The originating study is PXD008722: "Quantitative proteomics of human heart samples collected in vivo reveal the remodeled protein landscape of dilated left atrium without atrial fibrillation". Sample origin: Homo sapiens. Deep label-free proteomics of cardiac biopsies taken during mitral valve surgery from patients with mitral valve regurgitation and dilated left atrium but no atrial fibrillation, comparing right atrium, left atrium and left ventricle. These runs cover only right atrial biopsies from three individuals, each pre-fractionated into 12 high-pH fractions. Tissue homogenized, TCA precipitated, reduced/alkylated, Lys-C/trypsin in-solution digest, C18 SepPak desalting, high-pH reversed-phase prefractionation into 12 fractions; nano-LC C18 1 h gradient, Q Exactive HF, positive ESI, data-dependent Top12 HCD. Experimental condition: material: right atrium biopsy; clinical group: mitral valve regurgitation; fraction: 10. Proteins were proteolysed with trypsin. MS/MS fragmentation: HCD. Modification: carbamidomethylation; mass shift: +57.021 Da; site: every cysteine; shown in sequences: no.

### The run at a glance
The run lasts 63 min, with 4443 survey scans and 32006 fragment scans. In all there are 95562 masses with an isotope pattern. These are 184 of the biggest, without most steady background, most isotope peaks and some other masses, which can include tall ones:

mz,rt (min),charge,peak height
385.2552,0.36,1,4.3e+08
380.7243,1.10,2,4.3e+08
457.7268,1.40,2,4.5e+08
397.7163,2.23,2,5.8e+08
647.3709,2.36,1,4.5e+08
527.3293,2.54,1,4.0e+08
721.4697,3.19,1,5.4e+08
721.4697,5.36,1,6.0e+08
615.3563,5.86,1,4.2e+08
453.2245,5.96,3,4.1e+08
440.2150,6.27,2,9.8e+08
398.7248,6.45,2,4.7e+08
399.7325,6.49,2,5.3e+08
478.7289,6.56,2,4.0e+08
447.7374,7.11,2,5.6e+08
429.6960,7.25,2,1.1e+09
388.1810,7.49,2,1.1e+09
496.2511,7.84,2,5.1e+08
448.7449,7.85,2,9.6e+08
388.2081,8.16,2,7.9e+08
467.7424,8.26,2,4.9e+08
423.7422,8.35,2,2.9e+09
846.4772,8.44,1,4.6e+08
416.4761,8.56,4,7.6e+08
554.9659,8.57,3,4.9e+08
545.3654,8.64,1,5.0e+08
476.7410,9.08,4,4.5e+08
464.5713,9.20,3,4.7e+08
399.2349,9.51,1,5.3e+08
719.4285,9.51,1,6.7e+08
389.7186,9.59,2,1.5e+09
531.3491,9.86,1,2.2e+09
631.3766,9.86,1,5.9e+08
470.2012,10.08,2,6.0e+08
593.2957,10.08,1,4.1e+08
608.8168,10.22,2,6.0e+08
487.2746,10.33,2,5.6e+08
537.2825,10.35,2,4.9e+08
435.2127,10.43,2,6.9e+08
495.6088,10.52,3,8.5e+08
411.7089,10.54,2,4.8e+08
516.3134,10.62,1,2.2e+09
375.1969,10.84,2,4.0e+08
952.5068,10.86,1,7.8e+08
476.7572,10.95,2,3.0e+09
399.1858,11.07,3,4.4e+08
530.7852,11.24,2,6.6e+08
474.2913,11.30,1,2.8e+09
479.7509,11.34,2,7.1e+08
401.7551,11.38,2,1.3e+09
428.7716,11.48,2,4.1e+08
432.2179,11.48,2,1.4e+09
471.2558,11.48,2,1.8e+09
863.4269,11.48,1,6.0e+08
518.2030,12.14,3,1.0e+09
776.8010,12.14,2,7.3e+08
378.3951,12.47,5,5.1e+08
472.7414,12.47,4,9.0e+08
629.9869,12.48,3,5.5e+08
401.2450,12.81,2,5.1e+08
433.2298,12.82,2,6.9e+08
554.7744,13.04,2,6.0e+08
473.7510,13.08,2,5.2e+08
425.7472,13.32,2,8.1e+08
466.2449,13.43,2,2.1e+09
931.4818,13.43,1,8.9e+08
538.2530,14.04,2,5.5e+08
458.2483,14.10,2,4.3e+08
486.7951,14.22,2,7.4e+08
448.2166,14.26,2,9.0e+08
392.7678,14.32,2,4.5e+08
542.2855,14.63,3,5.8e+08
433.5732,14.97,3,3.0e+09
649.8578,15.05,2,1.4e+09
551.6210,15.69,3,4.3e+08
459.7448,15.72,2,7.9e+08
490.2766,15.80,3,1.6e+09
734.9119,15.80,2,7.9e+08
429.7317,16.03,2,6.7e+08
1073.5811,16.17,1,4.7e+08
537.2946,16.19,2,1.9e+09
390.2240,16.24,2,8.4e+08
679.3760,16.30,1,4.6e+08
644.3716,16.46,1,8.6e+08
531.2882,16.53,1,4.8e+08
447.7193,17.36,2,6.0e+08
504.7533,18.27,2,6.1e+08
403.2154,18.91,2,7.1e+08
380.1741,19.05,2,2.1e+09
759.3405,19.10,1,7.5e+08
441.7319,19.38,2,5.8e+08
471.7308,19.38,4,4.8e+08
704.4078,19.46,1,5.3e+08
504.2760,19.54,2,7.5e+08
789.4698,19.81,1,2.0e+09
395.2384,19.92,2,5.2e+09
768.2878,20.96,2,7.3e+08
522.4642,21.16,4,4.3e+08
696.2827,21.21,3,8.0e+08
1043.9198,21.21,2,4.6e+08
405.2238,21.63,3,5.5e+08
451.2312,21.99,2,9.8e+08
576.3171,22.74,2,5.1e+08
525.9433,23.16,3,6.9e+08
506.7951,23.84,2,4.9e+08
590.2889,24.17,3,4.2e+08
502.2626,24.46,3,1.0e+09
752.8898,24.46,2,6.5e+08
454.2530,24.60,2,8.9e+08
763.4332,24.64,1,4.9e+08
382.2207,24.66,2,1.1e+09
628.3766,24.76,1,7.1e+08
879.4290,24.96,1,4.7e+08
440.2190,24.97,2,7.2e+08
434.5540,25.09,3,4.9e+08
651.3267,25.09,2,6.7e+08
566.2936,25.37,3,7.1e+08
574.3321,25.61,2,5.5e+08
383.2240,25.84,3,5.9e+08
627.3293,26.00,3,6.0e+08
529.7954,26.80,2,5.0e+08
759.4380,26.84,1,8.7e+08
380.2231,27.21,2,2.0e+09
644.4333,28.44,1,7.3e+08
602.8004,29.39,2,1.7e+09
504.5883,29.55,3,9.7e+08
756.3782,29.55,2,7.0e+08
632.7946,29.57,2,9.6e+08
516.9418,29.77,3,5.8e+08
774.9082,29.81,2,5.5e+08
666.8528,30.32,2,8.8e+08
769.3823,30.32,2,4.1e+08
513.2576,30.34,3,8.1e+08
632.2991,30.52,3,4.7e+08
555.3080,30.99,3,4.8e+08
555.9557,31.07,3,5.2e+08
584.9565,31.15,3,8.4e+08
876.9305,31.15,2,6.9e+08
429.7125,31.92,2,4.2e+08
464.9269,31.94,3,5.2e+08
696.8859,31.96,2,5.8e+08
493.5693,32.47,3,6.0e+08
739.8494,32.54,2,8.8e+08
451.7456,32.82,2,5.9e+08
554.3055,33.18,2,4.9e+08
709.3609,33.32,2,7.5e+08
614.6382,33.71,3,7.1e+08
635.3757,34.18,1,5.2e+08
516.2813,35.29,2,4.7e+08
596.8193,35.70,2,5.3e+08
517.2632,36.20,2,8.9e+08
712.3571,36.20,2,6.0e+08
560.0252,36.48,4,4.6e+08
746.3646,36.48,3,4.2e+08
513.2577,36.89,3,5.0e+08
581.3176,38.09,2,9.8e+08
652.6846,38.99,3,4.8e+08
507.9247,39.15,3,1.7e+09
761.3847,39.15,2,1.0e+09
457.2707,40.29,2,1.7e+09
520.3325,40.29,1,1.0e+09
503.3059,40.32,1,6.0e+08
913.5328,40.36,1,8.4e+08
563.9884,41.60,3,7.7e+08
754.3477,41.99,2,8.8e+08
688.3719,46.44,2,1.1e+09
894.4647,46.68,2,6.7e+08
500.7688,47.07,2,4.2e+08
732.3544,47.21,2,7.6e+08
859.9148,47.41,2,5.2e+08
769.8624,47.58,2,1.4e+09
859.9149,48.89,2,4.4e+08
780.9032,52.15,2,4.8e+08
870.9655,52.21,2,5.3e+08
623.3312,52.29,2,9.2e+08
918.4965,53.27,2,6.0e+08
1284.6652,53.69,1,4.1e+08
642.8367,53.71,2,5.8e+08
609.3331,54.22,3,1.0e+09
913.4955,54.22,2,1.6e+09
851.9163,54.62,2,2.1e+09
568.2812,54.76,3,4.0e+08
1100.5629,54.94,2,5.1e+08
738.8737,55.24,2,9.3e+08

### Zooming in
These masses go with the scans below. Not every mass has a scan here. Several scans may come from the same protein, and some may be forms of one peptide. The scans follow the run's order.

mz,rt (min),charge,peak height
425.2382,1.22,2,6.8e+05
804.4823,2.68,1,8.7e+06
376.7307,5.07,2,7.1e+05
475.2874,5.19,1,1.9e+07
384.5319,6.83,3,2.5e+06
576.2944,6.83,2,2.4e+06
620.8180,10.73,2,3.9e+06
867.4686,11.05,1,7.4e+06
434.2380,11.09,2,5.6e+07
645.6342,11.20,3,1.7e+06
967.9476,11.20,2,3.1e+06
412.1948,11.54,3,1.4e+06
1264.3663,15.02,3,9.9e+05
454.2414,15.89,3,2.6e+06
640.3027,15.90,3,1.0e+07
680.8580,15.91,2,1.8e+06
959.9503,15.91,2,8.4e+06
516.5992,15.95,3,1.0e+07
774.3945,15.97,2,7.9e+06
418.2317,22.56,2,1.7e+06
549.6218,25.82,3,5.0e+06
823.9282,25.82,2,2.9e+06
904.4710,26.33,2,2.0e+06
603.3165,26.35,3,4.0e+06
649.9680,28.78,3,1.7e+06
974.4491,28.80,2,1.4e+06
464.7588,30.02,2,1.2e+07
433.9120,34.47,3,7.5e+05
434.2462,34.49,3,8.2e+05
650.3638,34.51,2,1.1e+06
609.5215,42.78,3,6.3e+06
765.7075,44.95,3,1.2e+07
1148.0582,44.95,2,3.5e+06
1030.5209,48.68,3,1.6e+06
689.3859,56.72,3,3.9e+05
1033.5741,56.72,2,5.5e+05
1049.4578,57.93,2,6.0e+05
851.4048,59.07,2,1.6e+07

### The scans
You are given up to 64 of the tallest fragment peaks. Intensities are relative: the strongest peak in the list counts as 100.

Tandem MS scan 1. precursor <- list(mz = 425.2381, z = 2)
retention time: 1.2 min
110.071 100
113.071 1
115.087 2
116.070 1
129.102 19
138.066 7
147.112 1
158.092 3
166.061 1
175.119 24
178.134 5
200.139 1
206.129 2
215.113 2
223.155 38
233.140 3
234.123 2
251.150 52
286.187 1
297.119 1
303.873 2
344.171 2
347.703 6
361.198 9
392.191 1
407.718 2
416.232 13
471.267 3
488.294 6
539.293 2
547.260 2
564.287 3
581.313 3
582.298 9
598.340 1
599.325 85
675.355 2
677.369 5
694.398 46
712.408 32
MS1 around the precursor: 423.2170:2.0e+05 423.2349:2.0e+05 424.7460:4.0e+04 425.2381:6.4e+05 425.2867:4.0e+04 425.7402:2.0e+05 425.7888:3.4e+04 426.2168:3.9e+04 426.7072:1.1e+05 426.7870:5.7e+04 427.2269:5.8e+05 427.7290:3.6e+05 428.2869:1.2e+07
Top candidate: HLGVPNGR (0.85); none of these (0.15)
Annotated peaks: 110.071 -> imm H, 158.092 -> y1-NH3, 175.119 -> y1, 215.113 -> y2-NH3, 223.155 -> a2, 233.140 -> b2-H2O, 251.150 -> b2, 416.232 -> prec-H2O^2, 582.298 -> y6-NH3, 599.325 -> y6, 675.355 -> b7, 712.408 -> y7

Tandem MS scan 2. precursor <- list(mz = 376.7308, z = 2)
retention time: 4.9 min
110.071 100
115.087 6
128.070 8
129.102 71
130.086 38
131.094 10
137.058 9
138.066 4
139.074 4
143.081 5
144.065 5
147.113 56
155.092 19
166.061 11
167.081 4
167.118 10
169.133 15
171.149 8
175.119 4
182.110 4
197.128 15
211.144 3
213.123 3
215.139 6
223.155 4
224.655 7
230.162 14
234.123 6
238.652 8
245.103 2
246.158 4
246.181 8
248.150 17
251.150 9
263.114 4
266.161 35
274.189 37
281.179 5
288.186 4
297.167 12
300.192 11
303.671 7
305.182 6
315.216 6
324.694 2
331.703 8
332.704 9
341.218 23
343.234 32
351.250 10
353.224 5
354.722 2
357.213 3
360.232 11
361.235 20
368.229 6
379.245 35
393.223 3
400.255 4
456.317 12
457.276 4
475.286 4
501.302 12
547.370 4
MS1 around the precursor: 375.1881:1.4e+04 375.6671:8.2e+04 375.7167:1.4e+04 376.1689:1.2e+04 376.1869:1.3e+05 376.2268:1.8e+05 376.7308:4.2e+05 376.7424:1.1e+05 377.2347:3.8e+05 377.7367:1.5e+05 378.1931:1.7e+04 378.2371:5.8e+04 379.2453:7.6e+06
Top candidate: unassigned

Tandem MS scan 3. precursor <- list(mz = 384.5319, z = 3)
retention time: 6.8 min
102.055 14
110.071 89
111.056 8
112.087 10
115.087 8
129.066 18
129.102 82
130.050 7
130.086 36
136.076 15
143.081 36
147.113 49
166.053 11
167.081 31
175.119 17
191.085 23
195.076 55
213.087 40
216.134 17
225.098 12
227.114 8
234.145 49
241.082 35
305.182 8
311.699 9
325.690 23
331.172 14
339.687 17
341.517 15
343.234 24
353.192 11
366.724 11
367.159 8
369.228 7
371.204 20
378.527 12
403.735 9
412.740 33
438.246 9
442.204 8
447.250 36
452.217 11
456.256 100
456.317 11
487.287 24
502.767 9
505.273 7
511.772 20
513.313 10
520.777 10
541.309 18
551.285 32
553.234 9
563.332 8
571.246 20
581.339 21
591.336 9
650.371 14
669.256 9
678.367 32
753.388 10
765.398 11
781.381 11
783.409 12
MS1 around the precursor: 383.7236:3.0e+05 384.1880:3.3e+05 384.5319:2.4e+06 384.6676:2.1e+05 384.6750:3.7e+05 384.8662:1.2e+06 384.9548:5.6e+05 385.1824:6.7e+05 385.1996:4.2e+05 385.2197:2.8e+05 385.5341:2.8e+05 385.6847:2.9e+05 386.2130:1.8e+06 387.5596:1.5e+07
Top candidate: (pyro)-QESSRPLHSK (0.99)
Annotated peaks: 102.055 -> imm E, 110.071 -> imm H, 112.087 -> imm R-NH3, 129.102 -> y1-H2O, 130.086 -> y1-NH3, 147.113 -> y1, 213.087 -> a2, 216.134 -> y2-H2O, 225.098 -> int HS, 234.145 -> y2, 241.082 -> b2, 331.172 -> int SSR, 353.192 -> y3-H2O, 369.228 -> y6^2, 371.204 -> y3, 378.527 -> prec-H2O^3, 403.735 -> y7-H2O^2, 412.740 -> y7^2, 447.250 -> y8-H2O^2, 456.256 -> y8^2, 511.772 -> y9-H2O^2, 520.777 -> y9^2, 553.234 -> b5-H2O, 563.332 -> y5-H2O, 571.246 -> b5, 581.339 -> y5, 753.388 -> a7, 781.381 -> b7

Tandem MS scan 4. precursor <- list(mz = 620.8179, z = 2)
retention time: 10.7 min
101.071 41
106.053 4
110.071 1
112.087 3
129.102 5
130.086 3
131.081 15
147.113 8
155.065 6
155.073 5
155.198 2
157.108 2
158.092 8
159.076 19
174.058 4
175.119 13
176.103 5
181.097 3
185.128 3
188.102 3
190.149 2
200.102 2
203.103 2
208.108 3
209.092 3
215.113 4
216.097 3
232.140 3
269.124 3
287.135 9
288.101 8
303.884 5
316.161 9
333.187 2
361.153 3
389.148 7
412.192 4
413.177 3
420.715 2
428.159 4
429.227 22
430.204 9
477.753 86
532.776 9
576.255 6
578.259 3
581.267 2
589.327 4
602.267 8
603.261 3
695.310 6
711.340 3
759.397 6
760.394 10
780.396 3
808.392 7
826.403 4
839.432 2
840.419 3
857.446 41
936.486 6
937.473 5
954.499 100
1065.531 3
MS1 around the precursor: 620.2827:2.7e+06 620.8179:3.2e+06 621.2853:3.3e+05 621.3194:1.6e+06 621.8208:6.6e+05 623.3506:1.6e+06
Top candidate: SAQPPGNSQNIK (0.99)
Annotated peaks: 101.071 -> imm Q, 129.102 -> y1-H2O, 130.086 -> y1-NH3, 131.081 -> a2, 147.113 -> y1, 159.076 -> b2, 188.102 -> int SQ-CO, 200.102 -> int AQ, 216.097 -> int SQ, 269.124 -> b3-H2O, 287.135 -> b3, 420.715 -> y8-NH3^2, 429.227 -> y8^2, 477.753 -> y9^2, 532.776 -> y10-H2O^2, 581.267 -> int PPGNSQ, 589.327 -> y5, 760.394 -> y7, 839.432 -> y8-H2O, 840.419 -> y8-NH3, 857.446 -> y8, 936.486 -> y9-H2O, 937.473 -> y9-NH3, 954.499 -> y9, 1065.531 -> y10-NH3

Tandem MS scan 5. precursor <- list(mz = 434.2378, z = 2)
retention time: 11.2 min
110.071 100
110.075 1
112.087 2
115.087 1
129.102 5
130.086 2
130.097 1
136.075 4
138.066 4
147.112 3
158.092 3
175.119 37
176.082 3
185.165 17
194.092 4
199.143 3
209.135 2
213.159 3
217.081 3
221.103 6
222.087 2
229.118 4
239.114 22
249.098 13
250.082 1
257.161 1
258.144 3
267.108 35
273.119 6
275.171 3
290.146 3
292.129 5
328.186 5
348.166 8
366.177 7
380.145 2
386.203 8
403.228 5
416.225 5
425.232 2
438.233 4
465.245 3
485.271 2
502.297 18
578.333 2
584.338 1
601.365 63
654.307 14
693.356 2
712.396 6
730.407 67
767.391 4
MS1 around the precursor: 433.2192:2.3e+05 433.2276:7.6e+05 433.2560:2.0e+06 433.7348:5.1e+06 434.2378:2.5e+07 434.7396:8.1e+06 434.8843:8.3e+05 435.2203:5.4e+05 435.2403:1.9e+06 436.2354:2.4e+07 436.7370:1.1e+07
Top candidate: HEVVLDR (0.99)
Annotated peaks: 110.071 -> imm H, 112.087 -> imm R-NH3, 158.092 -> y1-NH3, 175.119 -> y1, 185.165 -> int VL-CO, 199.143 -> int VV, 213.159 -> int VL, 229.118 -> int EV, 239.114 -> a2, 249.098 -> b2-H2O, 267.108 -> b2, 273.119 -> y2-NH3, 290.146 -> y2, 328.186 -> int EVV, 348.166 -> b3-H2O, 366.177 -> b3, 386.203 -> y3-NH3, 403.228 -> y3, 425.232 -> prec-H2O^2, 465.245 -> b4, 485.271 -> y4-NH3, 502.297 -> y4, 578.333 -> b5, 584.338 -> y5-NH3, 601.365 -> y5, 693.356 -> b6, 712.396 -> y6-H2O, 730.407 -> y6

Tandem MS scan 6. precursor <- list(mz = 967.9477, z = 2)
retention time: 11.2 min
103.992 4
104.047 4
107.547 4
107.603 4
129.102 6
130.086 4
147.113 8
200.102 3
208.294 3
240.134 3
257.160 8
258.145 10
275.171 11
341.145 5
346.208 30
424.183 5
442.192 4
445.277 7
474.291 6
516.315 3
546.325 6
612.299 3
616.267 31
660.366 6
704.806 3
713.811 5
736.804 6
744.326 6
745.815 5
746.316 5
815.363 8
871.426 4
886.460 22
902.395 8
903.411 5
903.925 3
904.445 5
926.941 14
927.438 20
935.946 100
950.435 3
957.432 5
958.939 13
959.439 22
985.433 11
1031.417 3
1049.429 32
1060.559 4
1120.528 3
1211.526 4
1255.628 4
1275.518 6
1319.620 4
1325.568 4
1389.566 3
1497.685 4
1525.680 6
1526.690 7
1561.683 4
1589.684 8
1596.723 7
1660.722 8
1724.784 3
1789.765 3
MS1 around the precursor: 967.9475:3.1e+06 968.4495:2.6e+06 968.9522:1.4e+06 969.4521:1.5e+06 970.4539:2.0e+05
Top candidate: ERNTDQASM(ox)PENTVAQK (0.99)
Annotated peaks: 129.102 -> y1-H2O, 130.086 -> y1-NH3, 147.113 -> y1, 200.102 -> int QA, 257.160 -> y2-H2O, 258.145 -> y2-NH3, 275.171 -> y2, 341.145 -> int PEN, 346.208 -> y3, 442.192 -> int PENT, 445.277 -> y4, 546.325 -> y5, 612.299 -> int PENTVA, 616.267 -> b5, 660.366 -> y6, 736.804 -> b13-H2O^2, 744.326 -> b6, 745.815 -> b13^2, 746.316 -> b13^2 isotope, 815.363 -> b7, 886.460 -> y8, 902.395 -> b8, 935.946 -> prec-CH4SO^2, 958.939 -> prec-H2O^2, 959.439 -> prec-NH3^2, 985.433 -> b9-CH4SO, 1031.417 -> b9-H2O, 1049.429 -> b9, 1120.528 -> y10, 1211.526 -> b11-CH4SO, 1255.628 -> y12-CH4SO, 1275.518 -> b11, 1319.620 -> y12, 1325.568 -> b12-CH4SO, 1389.566 -> b12, 1525.680 -> b14-CH4SO, 1526.690 -> b14-CH4SO isotope, 1561.683 -> a14, 1589.684 -> b14, 1596.723 -> b15-CH4SO, 1660.722 -> b15, 1724.784 -> b16-CH4SO

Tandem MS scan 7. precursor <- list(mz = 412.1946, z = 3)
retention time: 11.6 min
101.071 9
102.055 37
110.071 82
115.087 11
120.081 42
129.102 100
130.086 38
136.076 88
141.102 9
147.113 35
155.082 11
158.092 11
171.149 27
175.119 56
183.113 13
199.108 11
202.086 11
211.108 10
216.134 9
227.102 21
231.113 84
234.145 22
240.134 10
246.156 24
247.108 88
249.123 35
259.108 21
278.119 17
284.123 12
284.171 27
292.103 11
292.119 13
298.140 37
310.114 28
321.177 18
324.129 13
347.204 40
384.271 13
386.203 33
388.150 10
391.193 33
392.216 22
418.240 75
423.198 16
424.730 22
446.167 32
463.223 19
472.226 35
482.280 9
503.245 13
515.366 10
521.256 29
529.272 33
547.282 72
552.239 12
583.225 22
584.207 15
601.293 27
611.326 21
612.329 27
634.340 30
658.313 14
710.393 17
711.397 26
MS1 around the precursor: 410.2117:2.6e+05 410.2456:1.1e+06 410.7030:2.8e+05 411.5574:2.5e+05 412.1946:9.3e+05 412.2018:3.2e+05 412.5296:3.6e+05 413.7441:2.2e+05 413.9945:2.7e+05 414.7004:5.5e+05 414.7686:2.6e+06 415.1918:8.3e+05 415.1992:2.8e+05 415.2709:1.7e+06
Top candidate: QYGDHLEASSK (0.99)
Annotated peaks: 101.071 -> a1, 102.055 -> imm E, 110.071 -> imm H, 129.102 -> y1-H2O, 130.086 -> y1-NH3, 136.076 -> imm Y, 147.113 -> y1, 216.134 -> y2-H2O, 234.145 -> y2, 292.119 -> b5-H2O^2, 310.114 -> int GDH, 321.177 -> y3, 386.203 -> y7^2, 392.216 -> y4, 423.198 -> int GDHL, 446.167 -> b4-H2O, 463.223 -> y9-H2O^2, 472.226 -> y9^2, 503.245 -> y5-H2O, 521.256 -> y5, 583.225 -> b5-H2O, 584.207 -> b5-NH3, 634.340 -> y6

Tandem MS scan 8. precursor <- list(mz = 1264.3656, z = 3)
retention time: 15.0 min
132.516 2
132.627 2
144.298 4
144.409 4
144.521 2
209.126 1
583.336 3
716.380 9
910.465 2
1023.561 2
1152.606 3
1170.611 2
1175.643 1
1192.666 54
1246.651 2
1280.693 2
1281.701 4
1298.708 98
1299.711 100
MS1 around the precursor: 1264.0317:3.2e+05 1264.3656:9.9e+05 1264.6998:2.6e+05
Top candidate: unidentified

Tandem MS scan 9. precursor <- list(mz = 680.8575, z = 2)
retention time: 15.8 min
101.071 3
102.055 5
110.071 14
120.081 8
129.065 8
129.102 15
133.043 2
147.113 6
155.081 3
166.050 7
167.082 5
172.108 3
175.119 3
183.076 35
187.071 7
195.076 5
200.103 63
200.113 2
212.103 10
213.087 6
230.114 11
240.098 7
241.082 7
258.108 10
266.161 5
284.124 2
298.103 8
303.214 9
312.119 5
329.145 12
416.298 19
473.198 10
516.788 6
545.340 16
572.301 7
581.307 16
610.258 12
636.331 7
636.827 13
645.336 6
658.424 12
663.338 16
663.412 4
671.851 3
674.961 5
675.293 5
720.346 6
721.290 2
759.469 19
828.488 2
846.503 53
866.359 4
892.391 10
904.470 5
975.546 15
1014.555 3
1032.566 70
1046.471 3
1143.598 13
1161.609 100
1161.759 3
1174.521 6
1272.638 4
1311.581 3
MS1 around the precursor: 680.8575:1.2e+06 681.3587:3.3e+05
Top candidate: AQEGESTLEIRK (0.99)
Annotated peaks: 101.071 -> imm Q, 102.055 -> imm E, 129.102 -> y1-H2O, 147.113 -> y1, 172.108 -> a2, 183.076 -> b2-NH3, 187.071 -> int EG, 200.103 -> b2, 230.114 -> int QE-CO, 240.098 -> int QE-H2O, 258.108 -> int QE, 303.214 -> y2, 312.119 -> b3-NH3, 329.145 -> b3, 416.298 -> y3, 516.788 -> y9^2, 545.340 -> y4, 572.301 -> y10-H2O^2, 581.307 -> y10^2, 636.331 -> y11-H2O^2, 636.827 -> y11-NH3^2, 645.336 -> y11^2, 658.424 -> y5, 671.851 -> prec-H2O^2, 759.469 -> y6, 828.488 -> y7-H2O, 846.503 -> y7, 975.546 -> y8, 1014.555 -> y9-H2O, 1032.566 -> y9, 1143.598 -> y10-H2O, 1161.609 -> y10, 1272.638 -> y11-NH3

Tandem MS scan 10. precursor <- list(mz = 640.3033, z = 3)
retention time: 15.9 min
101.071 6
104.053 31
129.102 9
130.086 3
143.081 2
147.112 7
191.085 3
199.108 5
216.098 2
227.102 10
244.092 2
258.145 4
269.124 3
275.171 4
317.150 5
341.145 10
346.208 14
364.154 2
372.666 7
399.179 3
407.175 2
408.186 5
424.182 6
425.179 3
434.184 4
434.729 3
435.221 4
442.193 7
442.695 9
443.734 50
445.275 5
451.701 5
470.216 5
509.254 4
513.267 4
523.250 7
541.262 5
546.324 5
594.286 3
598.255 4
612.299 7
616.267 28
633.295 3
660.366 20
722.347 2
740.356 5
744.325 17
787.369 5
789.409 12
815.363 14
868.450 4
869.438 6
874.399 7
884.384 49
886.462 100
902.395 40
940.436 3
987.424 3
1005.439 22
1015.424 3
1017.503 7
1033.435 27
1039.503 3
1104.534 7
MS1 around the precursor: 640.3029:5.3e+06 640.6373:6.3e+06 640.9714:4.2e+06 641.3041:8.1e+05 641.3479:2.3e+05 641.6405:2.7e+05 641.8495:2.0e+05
Relative to scan 6, this peptide measures about 15.99 Da lighter. The peaks in common include that scan's b8, y1, y2, y3, y4, y5, y6 and y8. Shifted by that mass: scan 6's b9 to 1033.435, y10 to 1104.534.
Top candidate: ERNTDQASMPENTVAQK (0.99)
Annotated peaks: 101.071 -> imm Q, 104.053 -> imm M, 129.102 -> y1-H2O, 130.086 -> y1-NH3, 147.112 -> y1, 199.108 -> int PE-CO, 216.098 -> int NT, 227.102 -> int PE, 244.092 -> int DQ, 258.145 -> y2-NH3, 269.124 -> b2-NH3, 275.171 -> y2, 341.145 -> int PEN, 346.208 -> y3, 364.154 -> b6-NH3^2, 372.666 -> b6^2, 399.179 -> b7-H2O^2, 408.186 -> b7^2, 434.729 -> y8-H2O^2, 435.221 -> y8-NH3^2, 442.193 -> int PENT, 442.695 -> b8-H2O^2, 443.734 -> y8^2, 445.275 -> y4, 451.701 -> b8^2, 509.254 -> y9^2, 541.262 -> int PENTV, 546.324 -> y5, 598.255 -> b5-H2O, 612.299 -> int PENTVA, 616.267 -> b5, 660.366 -> y6, 744.325 -> b6, 787.369 -> a7, 789.409 -> y7, 815.363 -> b7, 868.450 -> y8-H2O, 869.438 -> y8-NH3, 874.399 -> a8, 884.384 -> b8-H2O, 886.462 -> y8, 902.395 -> b8, 1005.439 -> a9, 1015.424 -> b9-H2O, 1017.503 -> y9, 1033.435 -> b9, 1104.534 -> y10

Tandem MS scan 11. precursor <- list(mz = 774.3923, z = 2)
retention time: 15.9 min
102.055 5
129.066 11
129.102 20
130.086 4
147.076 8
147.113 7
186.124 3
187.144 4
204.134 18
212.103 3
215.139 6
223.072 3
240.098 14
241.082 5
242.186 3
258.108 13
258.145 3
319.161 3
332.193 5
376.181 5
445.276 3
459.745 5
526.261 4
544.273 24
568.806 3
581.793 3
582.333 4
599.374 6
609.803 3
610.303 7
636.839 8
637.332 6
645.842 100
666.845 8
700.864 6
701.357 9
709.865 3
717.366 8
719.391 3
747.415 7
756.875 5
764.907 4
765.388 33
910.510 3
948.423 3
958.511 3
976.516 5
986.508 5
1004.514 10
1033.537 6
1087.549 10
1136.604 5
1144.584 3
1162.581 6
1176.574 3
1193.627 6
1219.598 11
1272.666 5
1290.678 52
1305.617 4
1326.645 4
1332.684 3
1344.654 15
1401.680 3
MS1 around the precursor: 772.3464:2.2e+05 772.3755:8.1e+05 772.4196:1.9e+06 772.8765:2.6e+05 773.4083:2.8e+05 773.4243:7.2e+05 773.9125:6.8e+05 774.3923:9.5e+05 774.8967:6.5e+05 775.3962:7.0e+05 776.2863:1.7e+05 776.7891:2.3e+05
Top candidate: EQPGPERPIPAGDGK (0.99)
Annotated peaks: 102.055 -> a1, 129.066 -> int AG, 129.102 -> y1-H2O, 130.086 -> y1-NH3, 147.113 -> y1, 186.124 -> y2-H2O, 204.134 -> y2, 240.098 -> b2-H2O, 241.082 -> b2-NH3, 258.108 -> b2, 319.161 -> y3, 376.181 -> y4, 526.261 -> y6-H2O, 544.273 -> y6, 568.806 -> y11^2, 636.839 -> y13-H2O^2, 637.332 -> y13-NH3^2, 645.842 -> y13^2, 700.864 -> y14-H2O^2, 701.357 -> y14-NH3^2, 765.388 -> prec-H2O^2, 910.510 -> y9, 976.516 -> a9, 986.508 -> b9-H2O, 1004.514 -> b9, 1136.604 -> y11, 1193.627 -> y12, 1272.666 -> y13-H2O, 1290.678 -> y13, 1326.645 -> b13-H2O, 1344.654 -> b13, 1401.680 -> b14
Apparently also in the isolation window: LTIGEGQQHHLGGAK/2 at m/z 773.41, with 215.139 -> b2, 332.193 -> y4, 445.276 -> y5, 582.333 -> y6, 719.391 -> y7

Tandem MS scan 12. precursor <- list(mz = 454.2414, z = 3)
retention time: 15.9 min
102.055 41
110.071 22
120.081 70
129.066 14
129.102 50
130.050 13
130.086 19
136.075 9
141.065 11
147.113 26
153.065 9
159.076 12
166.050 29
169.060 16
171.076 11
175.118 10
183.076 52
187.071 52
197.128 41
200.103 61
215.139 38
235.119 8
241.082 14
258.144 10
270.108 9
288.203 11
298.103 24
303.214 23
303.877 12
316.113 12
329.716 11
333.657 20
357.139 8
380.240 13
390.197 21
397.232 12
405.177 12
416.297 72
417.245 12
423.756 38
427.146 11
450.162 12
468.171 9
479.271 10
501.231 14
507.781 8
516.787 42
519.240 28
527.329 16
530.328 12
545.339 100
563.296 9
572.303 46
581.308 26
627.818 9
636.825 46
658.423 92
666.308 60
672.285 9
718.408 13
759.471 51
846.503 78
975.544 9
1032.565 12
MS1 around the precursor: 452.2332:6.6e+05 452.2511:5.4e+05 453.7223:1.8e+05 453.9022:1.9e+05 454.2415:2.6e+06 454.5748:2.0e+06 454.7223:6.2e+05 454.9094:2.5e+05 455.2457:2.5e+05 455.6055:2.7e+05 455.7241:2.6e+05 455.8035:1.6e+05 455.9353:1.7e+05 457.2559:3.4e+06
Same neutral mass as scan 9, at another charge and at about the same time. The peaks in common include that scan's y4, y5, y6, y7, y8, y9, y9^2 and y10^2.
Top candidate: AQEGESTLEIRK (0.99)
Annotated peaks: 102.055 -> imm E, 129.102 -> y1-H2O, 130.086 -> y1-NH3, 147.113 -> y1, 159.076 -> int EG-CO, 169.060 -> int EG-H2O, 183.076 -> b2-NH3, 187.071 -> int EG, 197.128 -> int TL-H2O, 200.103 -> b2, 215.139 -> int TL, 298.103 -> int EGE-H2O, 303.214 -> y2, 316.113 -> int EGE, 329.716 -> y5^2, 380.240 -> y6^2, 416.297 -> y3, 423.756 -> y7^2, 479.271 -> y8-H2O^2, 507.781 -> y9-H2O^2, 516.787 -> y9^2, 527.329 -> y4-H2O, 545.339 -> y4, 572.303 -> y10-H2O^2, 581.308 -> y10^2, 636.825 -> y11-NH3^2, 658.423 -> y5, 759.471 -> y6, 846.503 -> y7, 975.544 -> y8, 1032.565 -> y9

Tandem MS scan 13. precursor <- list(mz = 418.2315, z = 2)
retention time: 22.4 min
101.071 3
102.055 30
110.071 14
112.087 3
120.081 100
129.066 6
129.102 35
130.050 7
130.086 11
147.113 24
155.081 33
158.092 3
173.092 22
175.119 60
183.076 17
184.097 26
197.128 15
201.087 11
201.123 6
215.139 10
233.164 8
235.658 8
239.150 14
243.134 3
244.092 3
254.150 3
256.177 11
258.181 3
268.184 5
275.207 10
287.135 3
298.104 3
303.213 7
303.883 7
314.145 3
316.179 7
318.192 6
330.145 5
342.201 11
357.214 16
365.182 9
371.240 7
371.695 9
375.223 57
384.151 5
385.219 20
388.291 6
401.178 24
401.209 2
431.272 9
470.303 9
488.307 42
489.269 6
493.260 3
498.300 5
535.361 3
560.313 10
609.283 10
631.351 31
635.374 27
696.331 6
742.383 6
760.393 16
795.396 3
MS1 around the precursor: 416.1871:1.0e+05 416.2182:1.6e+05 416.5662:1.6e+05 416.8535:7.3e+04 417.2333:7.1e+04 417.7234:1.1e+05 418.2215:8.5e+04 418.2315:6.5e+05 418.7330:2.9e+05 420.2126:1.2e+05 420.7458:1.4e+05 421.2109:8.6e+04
Top candidate: unknown

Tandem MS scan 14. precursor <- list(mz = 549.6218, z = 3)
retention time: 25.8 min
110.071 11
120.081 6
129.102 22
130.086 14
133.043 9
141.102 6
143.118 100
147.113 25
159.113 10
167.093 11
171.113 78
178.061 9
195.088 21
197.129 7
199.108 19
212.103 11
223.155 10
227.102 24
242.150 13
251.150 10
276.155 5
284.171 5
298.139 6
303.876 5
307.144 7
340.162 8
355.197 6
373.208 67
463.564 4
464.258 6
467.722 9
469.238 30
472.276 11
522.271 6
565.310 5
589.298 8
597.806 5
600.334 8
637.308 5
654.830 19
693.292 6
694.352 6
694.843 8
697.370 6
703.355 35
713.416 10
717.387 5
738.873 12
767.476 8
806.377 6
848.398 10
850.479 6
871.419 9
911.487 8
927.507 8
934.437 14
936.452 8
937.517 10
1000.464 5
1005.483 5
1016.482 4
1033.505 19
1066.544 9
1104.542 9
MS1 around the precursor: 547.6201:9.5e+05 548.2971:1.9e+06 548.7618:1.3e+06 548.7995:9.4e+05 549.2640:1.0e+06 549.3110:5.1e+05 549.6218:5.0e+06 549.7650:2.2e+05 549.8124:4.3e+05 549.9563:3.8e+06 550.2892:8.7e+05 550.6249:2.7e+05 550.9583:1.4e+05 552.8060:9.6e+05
Top candidate: GLAPNQESHLQVPEK (0.99)
Annotated peaks: 110.071 -> imm H, 129.102 -> y1-H2O, 130.086 -> y1-NH3, 143.118 -> a2, 147.113 -> y1, 171.113 -> b2, 197.129 -> int VP, 199.108 -> int PE-CO, 212.103 -> int PN, 223.155 -> int HL-CO, 227.102 -> int PE, 242.150 -> b3, 251.150 -> int HL, 276.155 -> y2, 340.162 -> int PNQ, 355.197 -> y3-H2O, 373.208 -> y3, 467.722 -> b9^2, 469.238 -> y12^3, 472.276 -> y4, 589.298 -> y10-NH3^2, 597.806 -> y10^2, 600.334 -> y5, 654.830 -> y11^2, 693.292 -> int PNQESH, 694.352 -> y12-H2O^2, 694.843 -> y12-NH3^2, 703.355 -> y12^2, 713.416 -> y6, 738.873 -> y13^2, 850.479 -> y7, 934.437 -> b9, 937.517 -> y8, 1066.544 -> y9

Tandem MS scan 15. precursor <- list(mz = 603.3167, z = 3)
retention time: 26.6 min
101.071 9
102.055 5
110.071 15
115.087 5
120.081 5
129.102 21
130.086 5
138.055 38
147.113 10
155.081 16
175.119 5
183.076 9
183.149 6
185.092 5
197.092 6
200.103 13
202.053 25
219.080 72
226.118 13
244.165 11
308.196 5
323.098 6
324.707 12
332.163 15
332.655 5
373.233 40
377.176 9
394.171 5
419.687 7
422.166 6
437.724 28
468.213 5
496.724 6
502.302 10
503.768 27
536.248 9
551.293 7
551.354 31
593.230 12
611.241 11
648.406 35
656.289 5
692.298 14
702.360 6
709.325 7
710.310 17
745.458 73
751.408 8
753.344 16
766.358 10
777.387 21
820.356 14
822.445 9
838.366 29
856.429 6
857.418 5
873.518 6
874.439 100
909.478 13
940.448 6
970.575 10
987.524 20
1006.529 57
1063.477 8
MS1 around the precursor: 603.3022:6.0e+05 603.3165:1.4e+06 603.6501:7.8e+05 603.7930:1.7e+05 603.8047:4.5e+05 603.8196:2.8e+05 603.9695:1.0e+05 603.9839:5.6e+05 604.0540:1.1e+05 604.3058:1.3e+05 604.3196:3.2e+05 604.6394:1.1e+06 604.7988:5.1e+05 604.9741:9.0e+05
Top candidate: EQSHEVQPGAPPPPLPK (0.99)
Annotated peaks: 101.071 -> imm Q, 102.055 -> a1, 110.071 -> imm H, 129.102 -> y1-H2O, 130.086 -> y1-NH3, 147.113 -> y1, 226.118 -> int PGA, 244.165 -> y2, 308.196 -> int PPL, 324.707 -> y6^2, 373.233 -> y7^2, 419.687 -> b7^2, 468.213 -> b8^2, 496.724 -> b9^2, 502.302 -> int PPPPL, 551.354 -> y5, 593.230 -> b5-H2O, 611.241 -> b5, 648.406 -> y6, 692.298 -> b6-H2O, 710.310 -> b6, 745.458 -> y7, 820.356 -> b7-H2O, 838.366 -> b7, 873.518 -> y9, 970.575 -> y10, 1063.477 -> b10

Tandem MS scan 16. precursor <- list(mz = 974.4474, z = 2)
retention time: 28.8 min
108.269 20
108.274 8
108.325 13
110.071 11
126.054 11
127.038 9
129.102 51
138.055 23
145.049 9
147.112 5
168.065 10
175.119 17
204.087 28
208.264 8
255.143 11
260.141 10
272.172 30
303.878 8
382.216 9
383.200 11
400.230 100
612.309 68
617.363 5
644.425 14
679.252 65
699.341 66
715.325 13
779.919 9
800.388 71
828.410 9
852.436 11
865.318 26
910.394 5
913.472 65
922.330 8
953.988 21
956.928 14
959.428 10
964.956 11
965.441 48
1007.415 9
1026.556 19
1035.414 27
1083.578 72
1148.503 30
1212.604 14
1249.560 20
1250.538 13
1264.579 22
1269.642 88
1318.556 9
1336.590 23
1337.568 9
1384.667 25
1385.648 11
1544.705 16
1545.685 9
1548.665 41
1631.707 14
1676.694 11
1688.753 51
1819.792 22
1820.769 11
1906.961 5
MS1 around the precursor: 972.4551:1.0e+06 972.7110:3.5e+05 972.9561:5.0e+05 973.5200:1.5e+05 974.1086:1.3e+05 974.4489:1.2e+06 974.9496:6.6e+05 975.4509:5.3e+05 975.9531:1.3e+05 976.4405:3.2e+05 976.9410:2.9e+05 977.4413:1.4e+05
Top candidate: KMGSCDGEGLLTSPDQPR (0.99)
Annotated peaks: 175.119 -> y1, 255.143 -> y2-NH3, 260.141 -> b2, 272.172 -> y2, 382.216 -> y3-H2O, 383.200 -> y3-NH3, 400.230 -> y3, 612.309 -> y5, 679.252 -> b6, 699.341 -> y6, 800.388 -> y7, 865.318 -> b8, 910.394 -> y17^2, 913.472 -> y8, 922.330 -> b9, 965.441 -> prec-H2O^2, 1026.556 -> y9, 1035.414 -> b10, 1083.578 -> y10, 1148.503 -> b11, 1249.560 -> b12, 1269.642 -> y12, 1336.590 -> b13, 1384.667 -> y13, 1544.705 -> y14, 1548.665 -> b15, 1688.753 -> y16, 1819.792 -> y17

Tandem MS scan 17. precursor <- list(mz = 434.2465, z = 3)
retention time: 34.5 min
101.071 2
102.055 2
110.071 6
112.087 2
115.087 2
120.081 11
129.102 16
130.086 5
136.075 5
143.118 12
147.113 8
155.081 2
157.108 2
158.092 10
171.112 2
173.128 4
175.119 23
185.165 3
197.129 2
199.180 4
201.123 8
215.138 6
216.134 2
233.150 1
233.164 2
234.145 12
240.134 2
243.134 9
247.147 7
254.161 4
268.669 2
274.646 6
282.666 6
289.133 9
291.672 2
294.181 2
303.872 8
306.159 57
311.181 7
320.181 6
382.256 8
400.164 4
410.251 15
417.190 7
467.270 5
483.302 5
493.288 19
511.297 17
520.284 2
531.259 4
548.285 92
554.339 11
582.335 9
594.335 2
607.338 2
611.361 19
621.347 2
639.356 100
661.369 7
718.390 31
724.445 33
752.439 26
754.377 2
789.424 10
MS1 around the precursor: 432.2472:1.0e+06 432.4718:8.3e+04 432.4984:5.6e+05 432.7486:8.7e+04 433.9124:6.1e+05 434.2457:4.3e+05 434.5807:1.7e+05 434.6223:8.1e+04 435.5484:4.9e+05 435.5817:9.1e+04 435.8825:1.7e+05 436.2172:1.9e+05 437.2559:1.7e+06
Top candidate: RPGVTAGILEMR via the M+1 peak (0.99)
Annotated peaks: 102.055 -> imm E, 112.087 -> imm R-NH3, 143.118 -> int GI-CO, 155.081 -> int PG, 157.108 -> y1-H2O, 158.092 -> y1-NH3, 171.112 -> int GI, 173.128 -> int VT-CO, 175.119 -> y1, 201.123 -> int VT, 215.138 -> int LE-CO, 243.134 -> int LE, 247.147 -> b5-H2O^2, 254.161 -> b2, 274.646 -> y4^2, 282.666 -> b6-H2O^2, 289.133 -> y2-NH3, 291.672 -> b6^2, 306.159 -> y2, 311.181 -> b3, 320.181 -> b7^2, 382.256 -> a4, 410.251 -> b4, 417.190 -> y3-H2O, 483.302 -> a5, 493.288 -> b5-H2O, 511.297 -> b5, 531.259 -> y4-NH3, 548.285 -> y4, 554.339 -> a6, 582.335 -> b6, 611.361 -> a7, 621.347 -> b7-H2O, 639.356 -> b7, 661.369 -> y5, 718.390 -> y6, 724.445 -> a8, 752.439 -> b8, 789.424 -> y7

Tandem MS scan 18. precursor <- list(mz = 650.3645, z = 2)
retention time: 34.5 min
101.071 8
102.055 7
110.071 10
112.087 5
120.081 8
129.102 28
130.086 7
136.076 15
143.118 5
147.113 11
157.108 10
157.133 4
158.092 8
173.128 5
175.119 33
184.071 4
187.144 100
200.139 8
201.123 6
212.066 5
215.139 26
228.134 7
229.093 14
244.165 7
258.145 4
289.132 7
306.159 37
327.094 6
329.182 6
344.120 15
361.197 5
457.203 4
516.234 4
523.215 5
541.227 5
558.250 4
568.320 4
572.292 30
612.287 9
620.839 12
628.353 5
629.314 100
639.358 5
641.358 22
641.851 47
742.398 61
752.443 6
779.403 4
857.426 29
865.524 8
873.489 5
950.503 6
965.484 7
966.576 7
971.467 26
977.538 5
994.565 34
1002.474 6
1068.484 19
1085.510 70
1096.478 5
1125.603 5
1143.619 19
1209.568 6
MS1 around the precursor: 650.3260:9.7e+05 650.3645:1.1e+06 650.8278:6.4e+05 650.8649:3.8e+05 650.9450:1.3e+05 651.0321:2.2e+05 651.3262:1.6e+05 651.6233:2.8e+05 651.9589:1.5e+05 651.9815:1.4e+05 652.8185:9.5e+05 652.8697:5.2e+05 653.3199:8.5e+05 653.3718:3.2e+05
Top candidate: RPGVTAGILEMR (0.99)
Annotated peaks: 102.055 -> imm E, 112.087 -> imm R-NH3, 157.108 -> y1-H2O, 158.092 -> y1-NH3, 175.119 -> y1, 258.145 -> int GVT, 289.132 -> y2-NH3, 306.159 -> y2, 639.358 -> b7, 641.358 -> prec-H2O^2, 641.851 -> prec-NH3^2, 752.443 -> b8, 865.524 -> b9, 966.576 -> a10, 977.538 -> b10-NH3, 994.565 -> b10, 1125.603 -> b11, 1143.619 -> y11
Apparently also in the isolation window: TLNNDLGPNWR/2 at m/z 650.33, with 215.139 -> b2, 329.182 -> b3, 361.197 -> y2, 558.250 -> b5, 572.292 -> y4, 629.314 -> y5, 742.398 -> y6, 857.426 -> y7, 971.467 -> y8, 1085.510 -> y9

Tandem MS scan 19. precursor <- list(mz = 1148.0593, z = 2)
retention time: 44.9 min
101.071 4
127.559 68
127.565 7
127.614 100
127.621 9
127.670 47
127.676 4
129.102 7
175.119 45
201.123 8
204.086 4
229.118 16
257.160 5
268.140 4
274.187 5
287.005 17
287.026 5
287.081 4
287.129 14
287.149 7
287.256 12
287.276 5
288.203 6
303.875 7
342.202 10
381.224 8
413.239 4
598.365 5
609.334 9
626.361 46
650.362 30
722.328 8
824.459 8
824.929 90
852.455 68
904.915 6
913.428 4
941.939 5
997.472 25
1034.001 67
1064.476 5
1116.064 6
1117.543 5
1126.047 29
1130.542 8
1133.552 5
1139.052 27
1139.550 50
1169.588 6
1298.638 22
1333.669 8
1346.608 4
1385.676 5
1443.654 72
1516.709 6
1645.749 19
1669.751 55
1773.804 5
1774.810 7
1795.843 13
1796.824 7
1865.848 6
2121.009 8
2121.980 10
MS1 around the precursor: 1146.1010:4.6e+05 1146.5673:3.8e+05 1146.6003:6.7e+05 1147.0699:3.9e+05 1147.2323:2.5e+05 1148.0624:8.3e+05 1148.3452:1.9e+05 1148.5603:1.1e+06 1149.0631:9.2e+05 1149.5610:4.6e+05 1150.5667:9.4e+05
Top candidate: VELAGRPEPGYESMEQFTVR (0.99)
Annotated peaks: 101.071 -> imm Q, 175.119 -> y1, 201.123 -> a2, 229.118 -> b2, 257.160 -> y2-NH3, 274.187 -> y2, 342.202 -> b3, 413.239 -> b4, 598.365 -> a6, 609.334 -> b6-NH3, 626.361 -> b6, 650.362 -> y5, 722.328 -> y12^2, 824.459 -> a8, 852.455 -> b8, 904.915 -> y15-NH3^2, 913.428 -> y15^2, 941.939 -> y16^2, 997.472 -> y8, 1034.001 -> y18^2, 1139.052 -> prec-H2O^2, 1139.550 -> prec-NH3^2, 1169.588 -> b11, 1298.638 -> b12, 1346.608 -> y11, 1385.676 -> b13, 1443.654 -> y12, 1516.709 -> b14, 1645.749 -> b15, 1669.751 -> y14, 1773.804 -> b16, 1774.810 -> b16 isotope, 1865.848 -> y16-NH3, 2121.009 -> b19

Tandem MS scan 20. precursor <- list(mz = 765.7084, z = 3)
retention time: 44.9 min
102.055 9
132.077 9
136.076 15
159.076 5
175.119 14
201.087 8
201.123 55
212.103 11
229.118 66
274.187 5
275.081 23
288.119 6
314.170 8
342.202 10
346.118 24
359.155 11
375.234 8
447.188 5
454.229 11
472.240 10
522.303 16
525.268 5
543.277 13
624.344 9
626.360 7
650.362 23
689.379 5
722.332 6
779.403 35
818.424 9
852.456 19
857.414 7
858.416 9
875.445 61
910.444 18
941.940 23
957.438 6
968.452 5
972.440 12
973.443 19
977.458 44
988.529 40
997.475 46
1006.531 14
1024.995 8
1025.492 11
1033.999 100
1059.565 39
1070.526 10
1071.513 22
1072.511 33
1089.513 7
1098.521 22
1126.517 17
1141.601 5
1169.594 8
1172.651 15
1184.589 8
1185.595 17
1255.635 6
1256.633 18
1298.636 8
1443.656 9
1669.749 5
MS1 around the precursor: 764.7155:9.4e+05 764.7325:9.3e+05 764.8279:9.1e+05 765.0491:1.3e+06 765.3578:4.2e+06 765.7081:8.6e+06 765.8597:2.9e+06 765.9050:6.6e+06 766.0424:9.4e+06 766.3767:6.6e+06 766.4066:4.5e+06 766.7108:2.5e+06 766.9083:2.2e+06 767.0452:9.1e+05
Same neutral mass as scan 19, in a different charge state and at about the same time. The peaks in common include that scan's y2, y5, y8, y12, y12^2, y14, y16^2 and y18^2.
Top candidate: VELAGRPEPGYESMEQFTVR (0.99)
Annotated peaks: 102.055 -> imm E, 136.076 -> imm Y, 175.119 -> y1, 201.123 -> a2, 229.118 -> b2, 274.187 -> y2, 314.170 -> int ELA, 342.202 -> b3, 375.234 -> y3, 447.188 -> int EPGY, 522.303 -> y4, 626.360 -> b6, 650.362 -> y5, 722.332 -> y12^2, 779.403 -> y6, 852.456 -> b8, 910.444 -> y7, 941.940 -> y16^2, 968.452 -> y17-H2O^2, 977.458 -> y17^2, 997.475 -> y8, 1006.531 -> b10, 1024.995 -> y18-H2O^2, 1025.492 -> y18-NH3^2, 1033.999 -> y18^2, 1089.513 -> y19-H2O^2, 1098.521 -> y19^2, 1126.517 -> y9, 1141.601 -> a11, 1169.594 -> b11, 1298.636 -> b12, 1443.656 -> y12, 1669.749 -> y14
Apparently also in the isolation window: ASAELALGENSEVLK/2 at m/z 765.90, with 159.076 -> b2, 359.155 -> b4, 472.240 -> b5, 543.277 -> b6, 689.379 -> y6, 818.424 -> y7, 875.445 -> y8, 988.529 -> y9, 1059.565 -> y10, 1172.651 -> y11

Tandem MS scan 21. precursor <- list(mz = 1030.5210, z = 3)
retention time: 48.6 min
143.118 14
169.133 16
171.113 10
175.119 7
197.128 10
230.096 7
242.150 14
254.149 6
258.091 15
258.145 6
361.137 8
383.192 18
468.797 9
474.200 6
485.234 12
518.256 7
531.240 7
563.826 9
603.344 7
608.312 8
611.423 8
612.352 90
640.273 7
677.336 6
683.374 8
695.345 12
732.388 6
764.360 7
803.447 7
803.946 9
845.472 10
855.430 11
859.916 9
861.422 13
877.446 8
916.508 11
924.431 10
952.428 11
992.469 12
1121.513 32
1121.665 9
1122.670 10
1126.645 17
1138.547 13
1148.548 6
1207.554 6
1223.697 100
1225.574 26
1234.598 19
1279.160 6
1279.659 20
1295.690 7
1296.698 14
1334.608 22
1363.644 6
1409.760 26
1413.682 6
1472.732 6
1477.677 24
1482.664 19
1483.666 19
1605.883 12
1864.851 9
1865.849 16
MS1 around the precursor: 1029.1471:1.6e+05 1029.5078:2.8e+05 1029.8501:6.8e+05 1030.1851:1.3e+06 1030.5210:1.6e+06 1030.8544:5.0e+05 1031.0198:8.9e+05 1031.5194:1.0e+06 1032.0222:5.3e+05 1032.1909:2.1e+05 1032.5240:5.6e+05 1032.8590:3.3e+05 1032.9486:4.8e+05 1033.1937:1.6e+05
Top candidate: AVSSADPRAPGESPCPVGEPPLALENAASLK via the M+2 peak (0.90)
Annotated peaks: 143.118 -> a2, 169.133 -> int PV-CO, 171.113 -> b2, 197.128 -> int PV, 230.096 -> int PC-CO, 254.149 -> int PVG, 258.091 -> int PC, 258.145 -> b3, 361.137 -> int SSAD, 383.192 -> int PVGE, 531.240 -> b6, 563.826 -> y11^2, 603.344 -> y6, 608.312 -> int PRAPGE, 612.352 -> y12^2, 640.273 -> int PCPVGE, 732.388 -> y7, 803.447 -> y16^2, 803.946 -> y16^2 isotope, 845.472 -> y8, 855.430 -> b9, 916.508 -> y9, 992.469 -> b11-NH3, 1121.513 -> b12-NH3, 1126.645 -> y11, 1138.547 -> b12, 1223.697 -> y12, 1225.574 -> b13, 1234.598 -> b25-NH3^2, 1279.160 -> y25^2, 1279.659 -> y25^2 isotope, 1409.760 -> y14, 1482.664 -> b15, 1483.666 -> b15 isotope, 1605.883 -> y16, 1864.851 -> b19, 1865.849 -> b19 isotope

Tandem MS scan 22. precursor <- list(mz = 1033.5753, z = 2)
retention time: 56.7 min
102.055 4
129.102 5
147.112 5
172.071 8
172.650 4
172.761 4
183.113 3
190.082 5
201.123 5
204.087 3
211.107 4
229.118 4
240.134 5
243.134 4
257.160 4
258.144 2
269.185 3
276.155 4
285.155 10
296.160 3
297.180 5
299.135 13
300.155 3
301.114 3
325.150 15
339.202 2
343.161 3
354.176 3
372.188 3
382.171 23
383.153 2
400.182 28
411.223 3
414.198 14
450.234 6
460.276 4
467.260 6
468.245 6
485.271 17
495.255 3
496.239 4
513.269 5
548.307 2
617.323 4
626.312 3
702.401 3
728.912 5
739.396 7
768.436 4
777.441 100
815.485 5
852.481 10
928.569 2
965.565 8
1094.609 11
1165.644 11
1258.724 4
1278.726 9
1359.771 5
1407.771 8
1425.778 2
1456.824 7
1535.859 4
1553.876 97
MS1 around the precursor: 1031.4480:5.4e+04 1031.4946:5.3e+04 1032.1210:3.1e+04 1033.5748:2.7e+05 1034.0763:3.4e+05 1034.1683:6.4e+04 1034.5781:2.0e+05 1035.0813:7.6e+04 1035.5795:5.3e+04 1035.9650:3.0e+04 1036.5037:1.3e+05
Top candidate: EVNGIPPTTTQILLEALEK (0.99)
Annotated peaks: 102.055 -> a1, 129.102 -> y1-H2O, 147.112 -> y1, 172.071 -> int NG, 201.123 -> a2, 211.107 -> b2-H2O, 229.118 -> b2, 243.134 -> int LE, 258.144 -> y2-H2O, 276.155 -> y2, 285.155 -> int NGI, 296.160 -> int PPT, 300.155 -> int PTT, 325.150 -> b3-H2O, 343.161 -> b3, 372.188 -> a4, 382.171 -> b4-H2O, 383.153 -> b4-NH3, 400.182 -> b4, 460.276 -> y4, 485.271 -> a5, 495.255 -> b5-H2O, 496.239 -> b5-NH3, 513.269 -> b5, 626.312 -> int PPTTTQ, 702.401 -> y6, 728.912 -> y13^2, 768.436 -> y14-H2O^2, 777.441 -> y14^2, 815.485 -> y7, 928.569 -> y8, 1258.724 -> y11, 1359.771 -> y12, 1456.824 -> y13, 1535.859 -> y14-H2O, 1553.876 -> y14

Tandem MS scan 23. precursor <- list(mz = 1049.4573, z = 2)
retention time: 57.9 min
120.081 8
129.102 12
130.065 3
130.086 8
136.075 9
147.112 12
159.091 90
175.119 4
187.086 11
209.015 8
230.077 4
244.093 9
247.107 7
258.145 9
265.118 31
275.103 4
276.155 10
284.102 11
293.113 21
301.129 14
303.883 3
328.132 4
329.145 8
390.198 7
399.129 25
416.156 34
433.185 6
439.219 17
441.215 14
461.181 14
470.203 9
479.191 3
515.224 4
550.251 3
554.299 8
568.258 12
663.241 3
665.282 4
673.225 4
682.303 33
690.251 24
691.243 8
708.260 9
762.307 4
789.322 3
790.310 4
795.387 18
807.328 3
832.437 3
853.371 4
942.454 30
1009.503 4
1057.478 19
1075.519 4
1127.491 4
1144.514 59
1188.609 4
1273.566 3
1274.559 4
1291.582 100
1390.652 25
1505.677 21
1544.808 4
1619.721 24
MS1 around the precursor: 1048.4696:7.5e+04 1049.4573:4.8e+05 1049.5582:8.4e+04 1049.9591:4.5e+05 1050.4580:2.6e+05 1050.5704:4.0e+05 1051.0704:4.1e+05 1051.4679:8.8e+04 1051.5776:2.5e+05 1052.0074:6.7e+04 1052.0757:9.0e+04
Top candidate: EYWNDVFSDFLNEYEK (0.99)
Annotated peaks: 120.081 -> imm F, 129.102 -> y1-H2O, 130.086 -> y1-NH3, 136.075 -> imm Y, 147.112 -> y1, 159.091 -> imm W, 230.077 -> int ND, 244.093 -> int NE, 258.145 -> y2-H2O, 265.118 -> a2, 275.103 -> b2-H2O, 276.155 -> y2, 293.113 -> b2, 301.129 -> int WN, 329.145 -> int NDV, 416.156 -> int WND, 439.219 -> y3, 461.181 -> b3-H2O, 479.191 -> b3, 515.224 -> int WNDV, 550.251 -> y4-H2O, 568.258 -> y4, 665.282 -> y5-NH3, 682.303 -> y5, 690.251 -> b5-H2O, 708.260 -> b5, 789.322 -> b6-H2O, 790.310 -> b6-NH3, 795.387 -> y6, 807.328 -> b6, 942.454 -> y7, 1057.478 -> y8, 1127.491 -> y9-NH3, 1144.514 -> y9, 1273.566 -> y10-H2O, 1274.559 -> y10-NH3, 1291.582 -> y10, 1390.652 -> y11, 1505.677 -> y12, 1619.721 -> y13

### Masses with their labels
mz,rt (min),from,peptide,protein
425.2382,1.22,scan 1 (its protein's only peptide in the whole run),HLGVPNGR,RGS14 (rests on one peptide)
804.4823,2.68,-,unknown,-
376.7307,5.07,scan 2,unknown,-
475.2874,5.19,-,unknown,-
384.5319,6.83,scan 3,(pyro)-QESSRPLHSK,TRIM54
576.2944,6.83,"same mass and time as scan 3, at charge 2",(pyro)-QESSRPLHSK,TRIM54
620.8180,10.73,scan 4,SAQPPGNSQNIK,TACC2
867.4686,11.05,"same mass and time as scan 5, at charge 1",HEVVLDR,TRIM54 (or a close relative)
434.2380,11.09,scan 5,HEVVLDR,TRIM54 (or a close relative)
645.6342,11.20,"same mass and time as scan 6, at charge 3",ERNTDQASM(ox)PENTVAQK,MYH10
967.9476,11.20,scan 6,ERNTDQASM(ox)PENTVAQK,MYH10
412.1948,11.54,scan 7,QYGDHLEASSK,TRIM54
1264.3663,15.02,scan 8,unknown,-
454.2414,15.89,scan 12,AQEGESTLEIRK,TACC2
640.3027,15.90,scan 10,ERNTDQASMPENTVAQK,MYH10
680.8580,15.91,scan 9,AQEGESTLEIRK,TACC2
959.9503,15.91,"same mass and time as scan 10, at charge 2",ERNTDQASMPENTVAQK,MYH10
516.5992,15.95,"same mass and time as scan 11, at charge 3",EQPGPERPIPAGDGK,TACC2
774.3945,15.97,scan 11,EQPGPERPIPAGDGK,TACC2
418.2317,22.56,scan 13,unknown,-
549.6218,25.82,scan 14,GLAPNQESHLQVPEK,TACC2
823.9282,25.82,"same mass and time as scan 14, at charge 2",GLAPNQESHLQVPEK,TACC2
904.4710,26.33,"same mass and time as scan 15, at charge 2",EQSHEVQPGAPPPPLPK,TACC2
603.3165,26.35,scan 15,EQSHEVQPGAPPPPLPK,TACC2
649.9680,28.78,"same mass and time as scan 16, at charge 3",KMGSCDGEGLLTSPDQPR,TACC2
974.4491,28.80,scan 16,KMGSCDGEGLLTSPDQPR,TACC2
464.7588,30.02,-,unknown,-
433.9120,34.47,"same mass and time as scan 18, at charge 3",RPGVTAGILEMR,TACC2
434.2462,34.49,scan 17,RPGVTAGILEMR via the M+1 peak,TACC2
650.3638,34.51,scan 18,RPGVTAGILEMR,TACC2
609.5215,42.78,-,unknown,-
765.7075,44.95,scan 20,VELAGRPEPGYESMEQFTVR,TRIM54
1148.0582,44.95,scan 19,VELAGRPEPGYESMEQFTVR,TRIM54
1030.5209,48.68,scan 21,AVSSADPRAPGESPCPVGEPPLALENAASLK via the M+2 peak,TACC2
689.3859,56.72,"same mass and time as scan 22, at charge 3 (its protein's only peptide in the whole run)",EVNGIPPTTTQILLEALEK,PTPRS (rests on one peptide)
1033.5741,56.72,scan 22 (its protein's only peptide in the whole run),EVNGIPPTTTQILLEALEK,PTPRS (rests on one peptide)
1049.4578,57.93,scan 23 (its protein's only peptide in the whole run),EYWNDVFSDFLNEYEK,TRMU (rests on one peptide)
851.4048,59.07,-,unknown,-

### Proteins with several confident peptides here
- Scans 3, 5, 7, 19 and 20: 4 peptides of Tripartite motif-containing protein 54 (TRIM54, Q9BYV2). These scans cover residues 83-89, 110-119, 252-262 and 296-315 of its 358 residues. 1 of the peptides could also come from a close relative.
- Scans 4, 9, 11, 12, 14, 15, 16, 17, 18 and 21: 8 peptides of Transforming acidic coiled-coil-containing protein 2 (TACC2, O95359). These scans cover residues 21-32, 521-537, 735-763, 1255-1285, 1661-1672, 1777-1791 and 2598-2612 of its 2948 residues.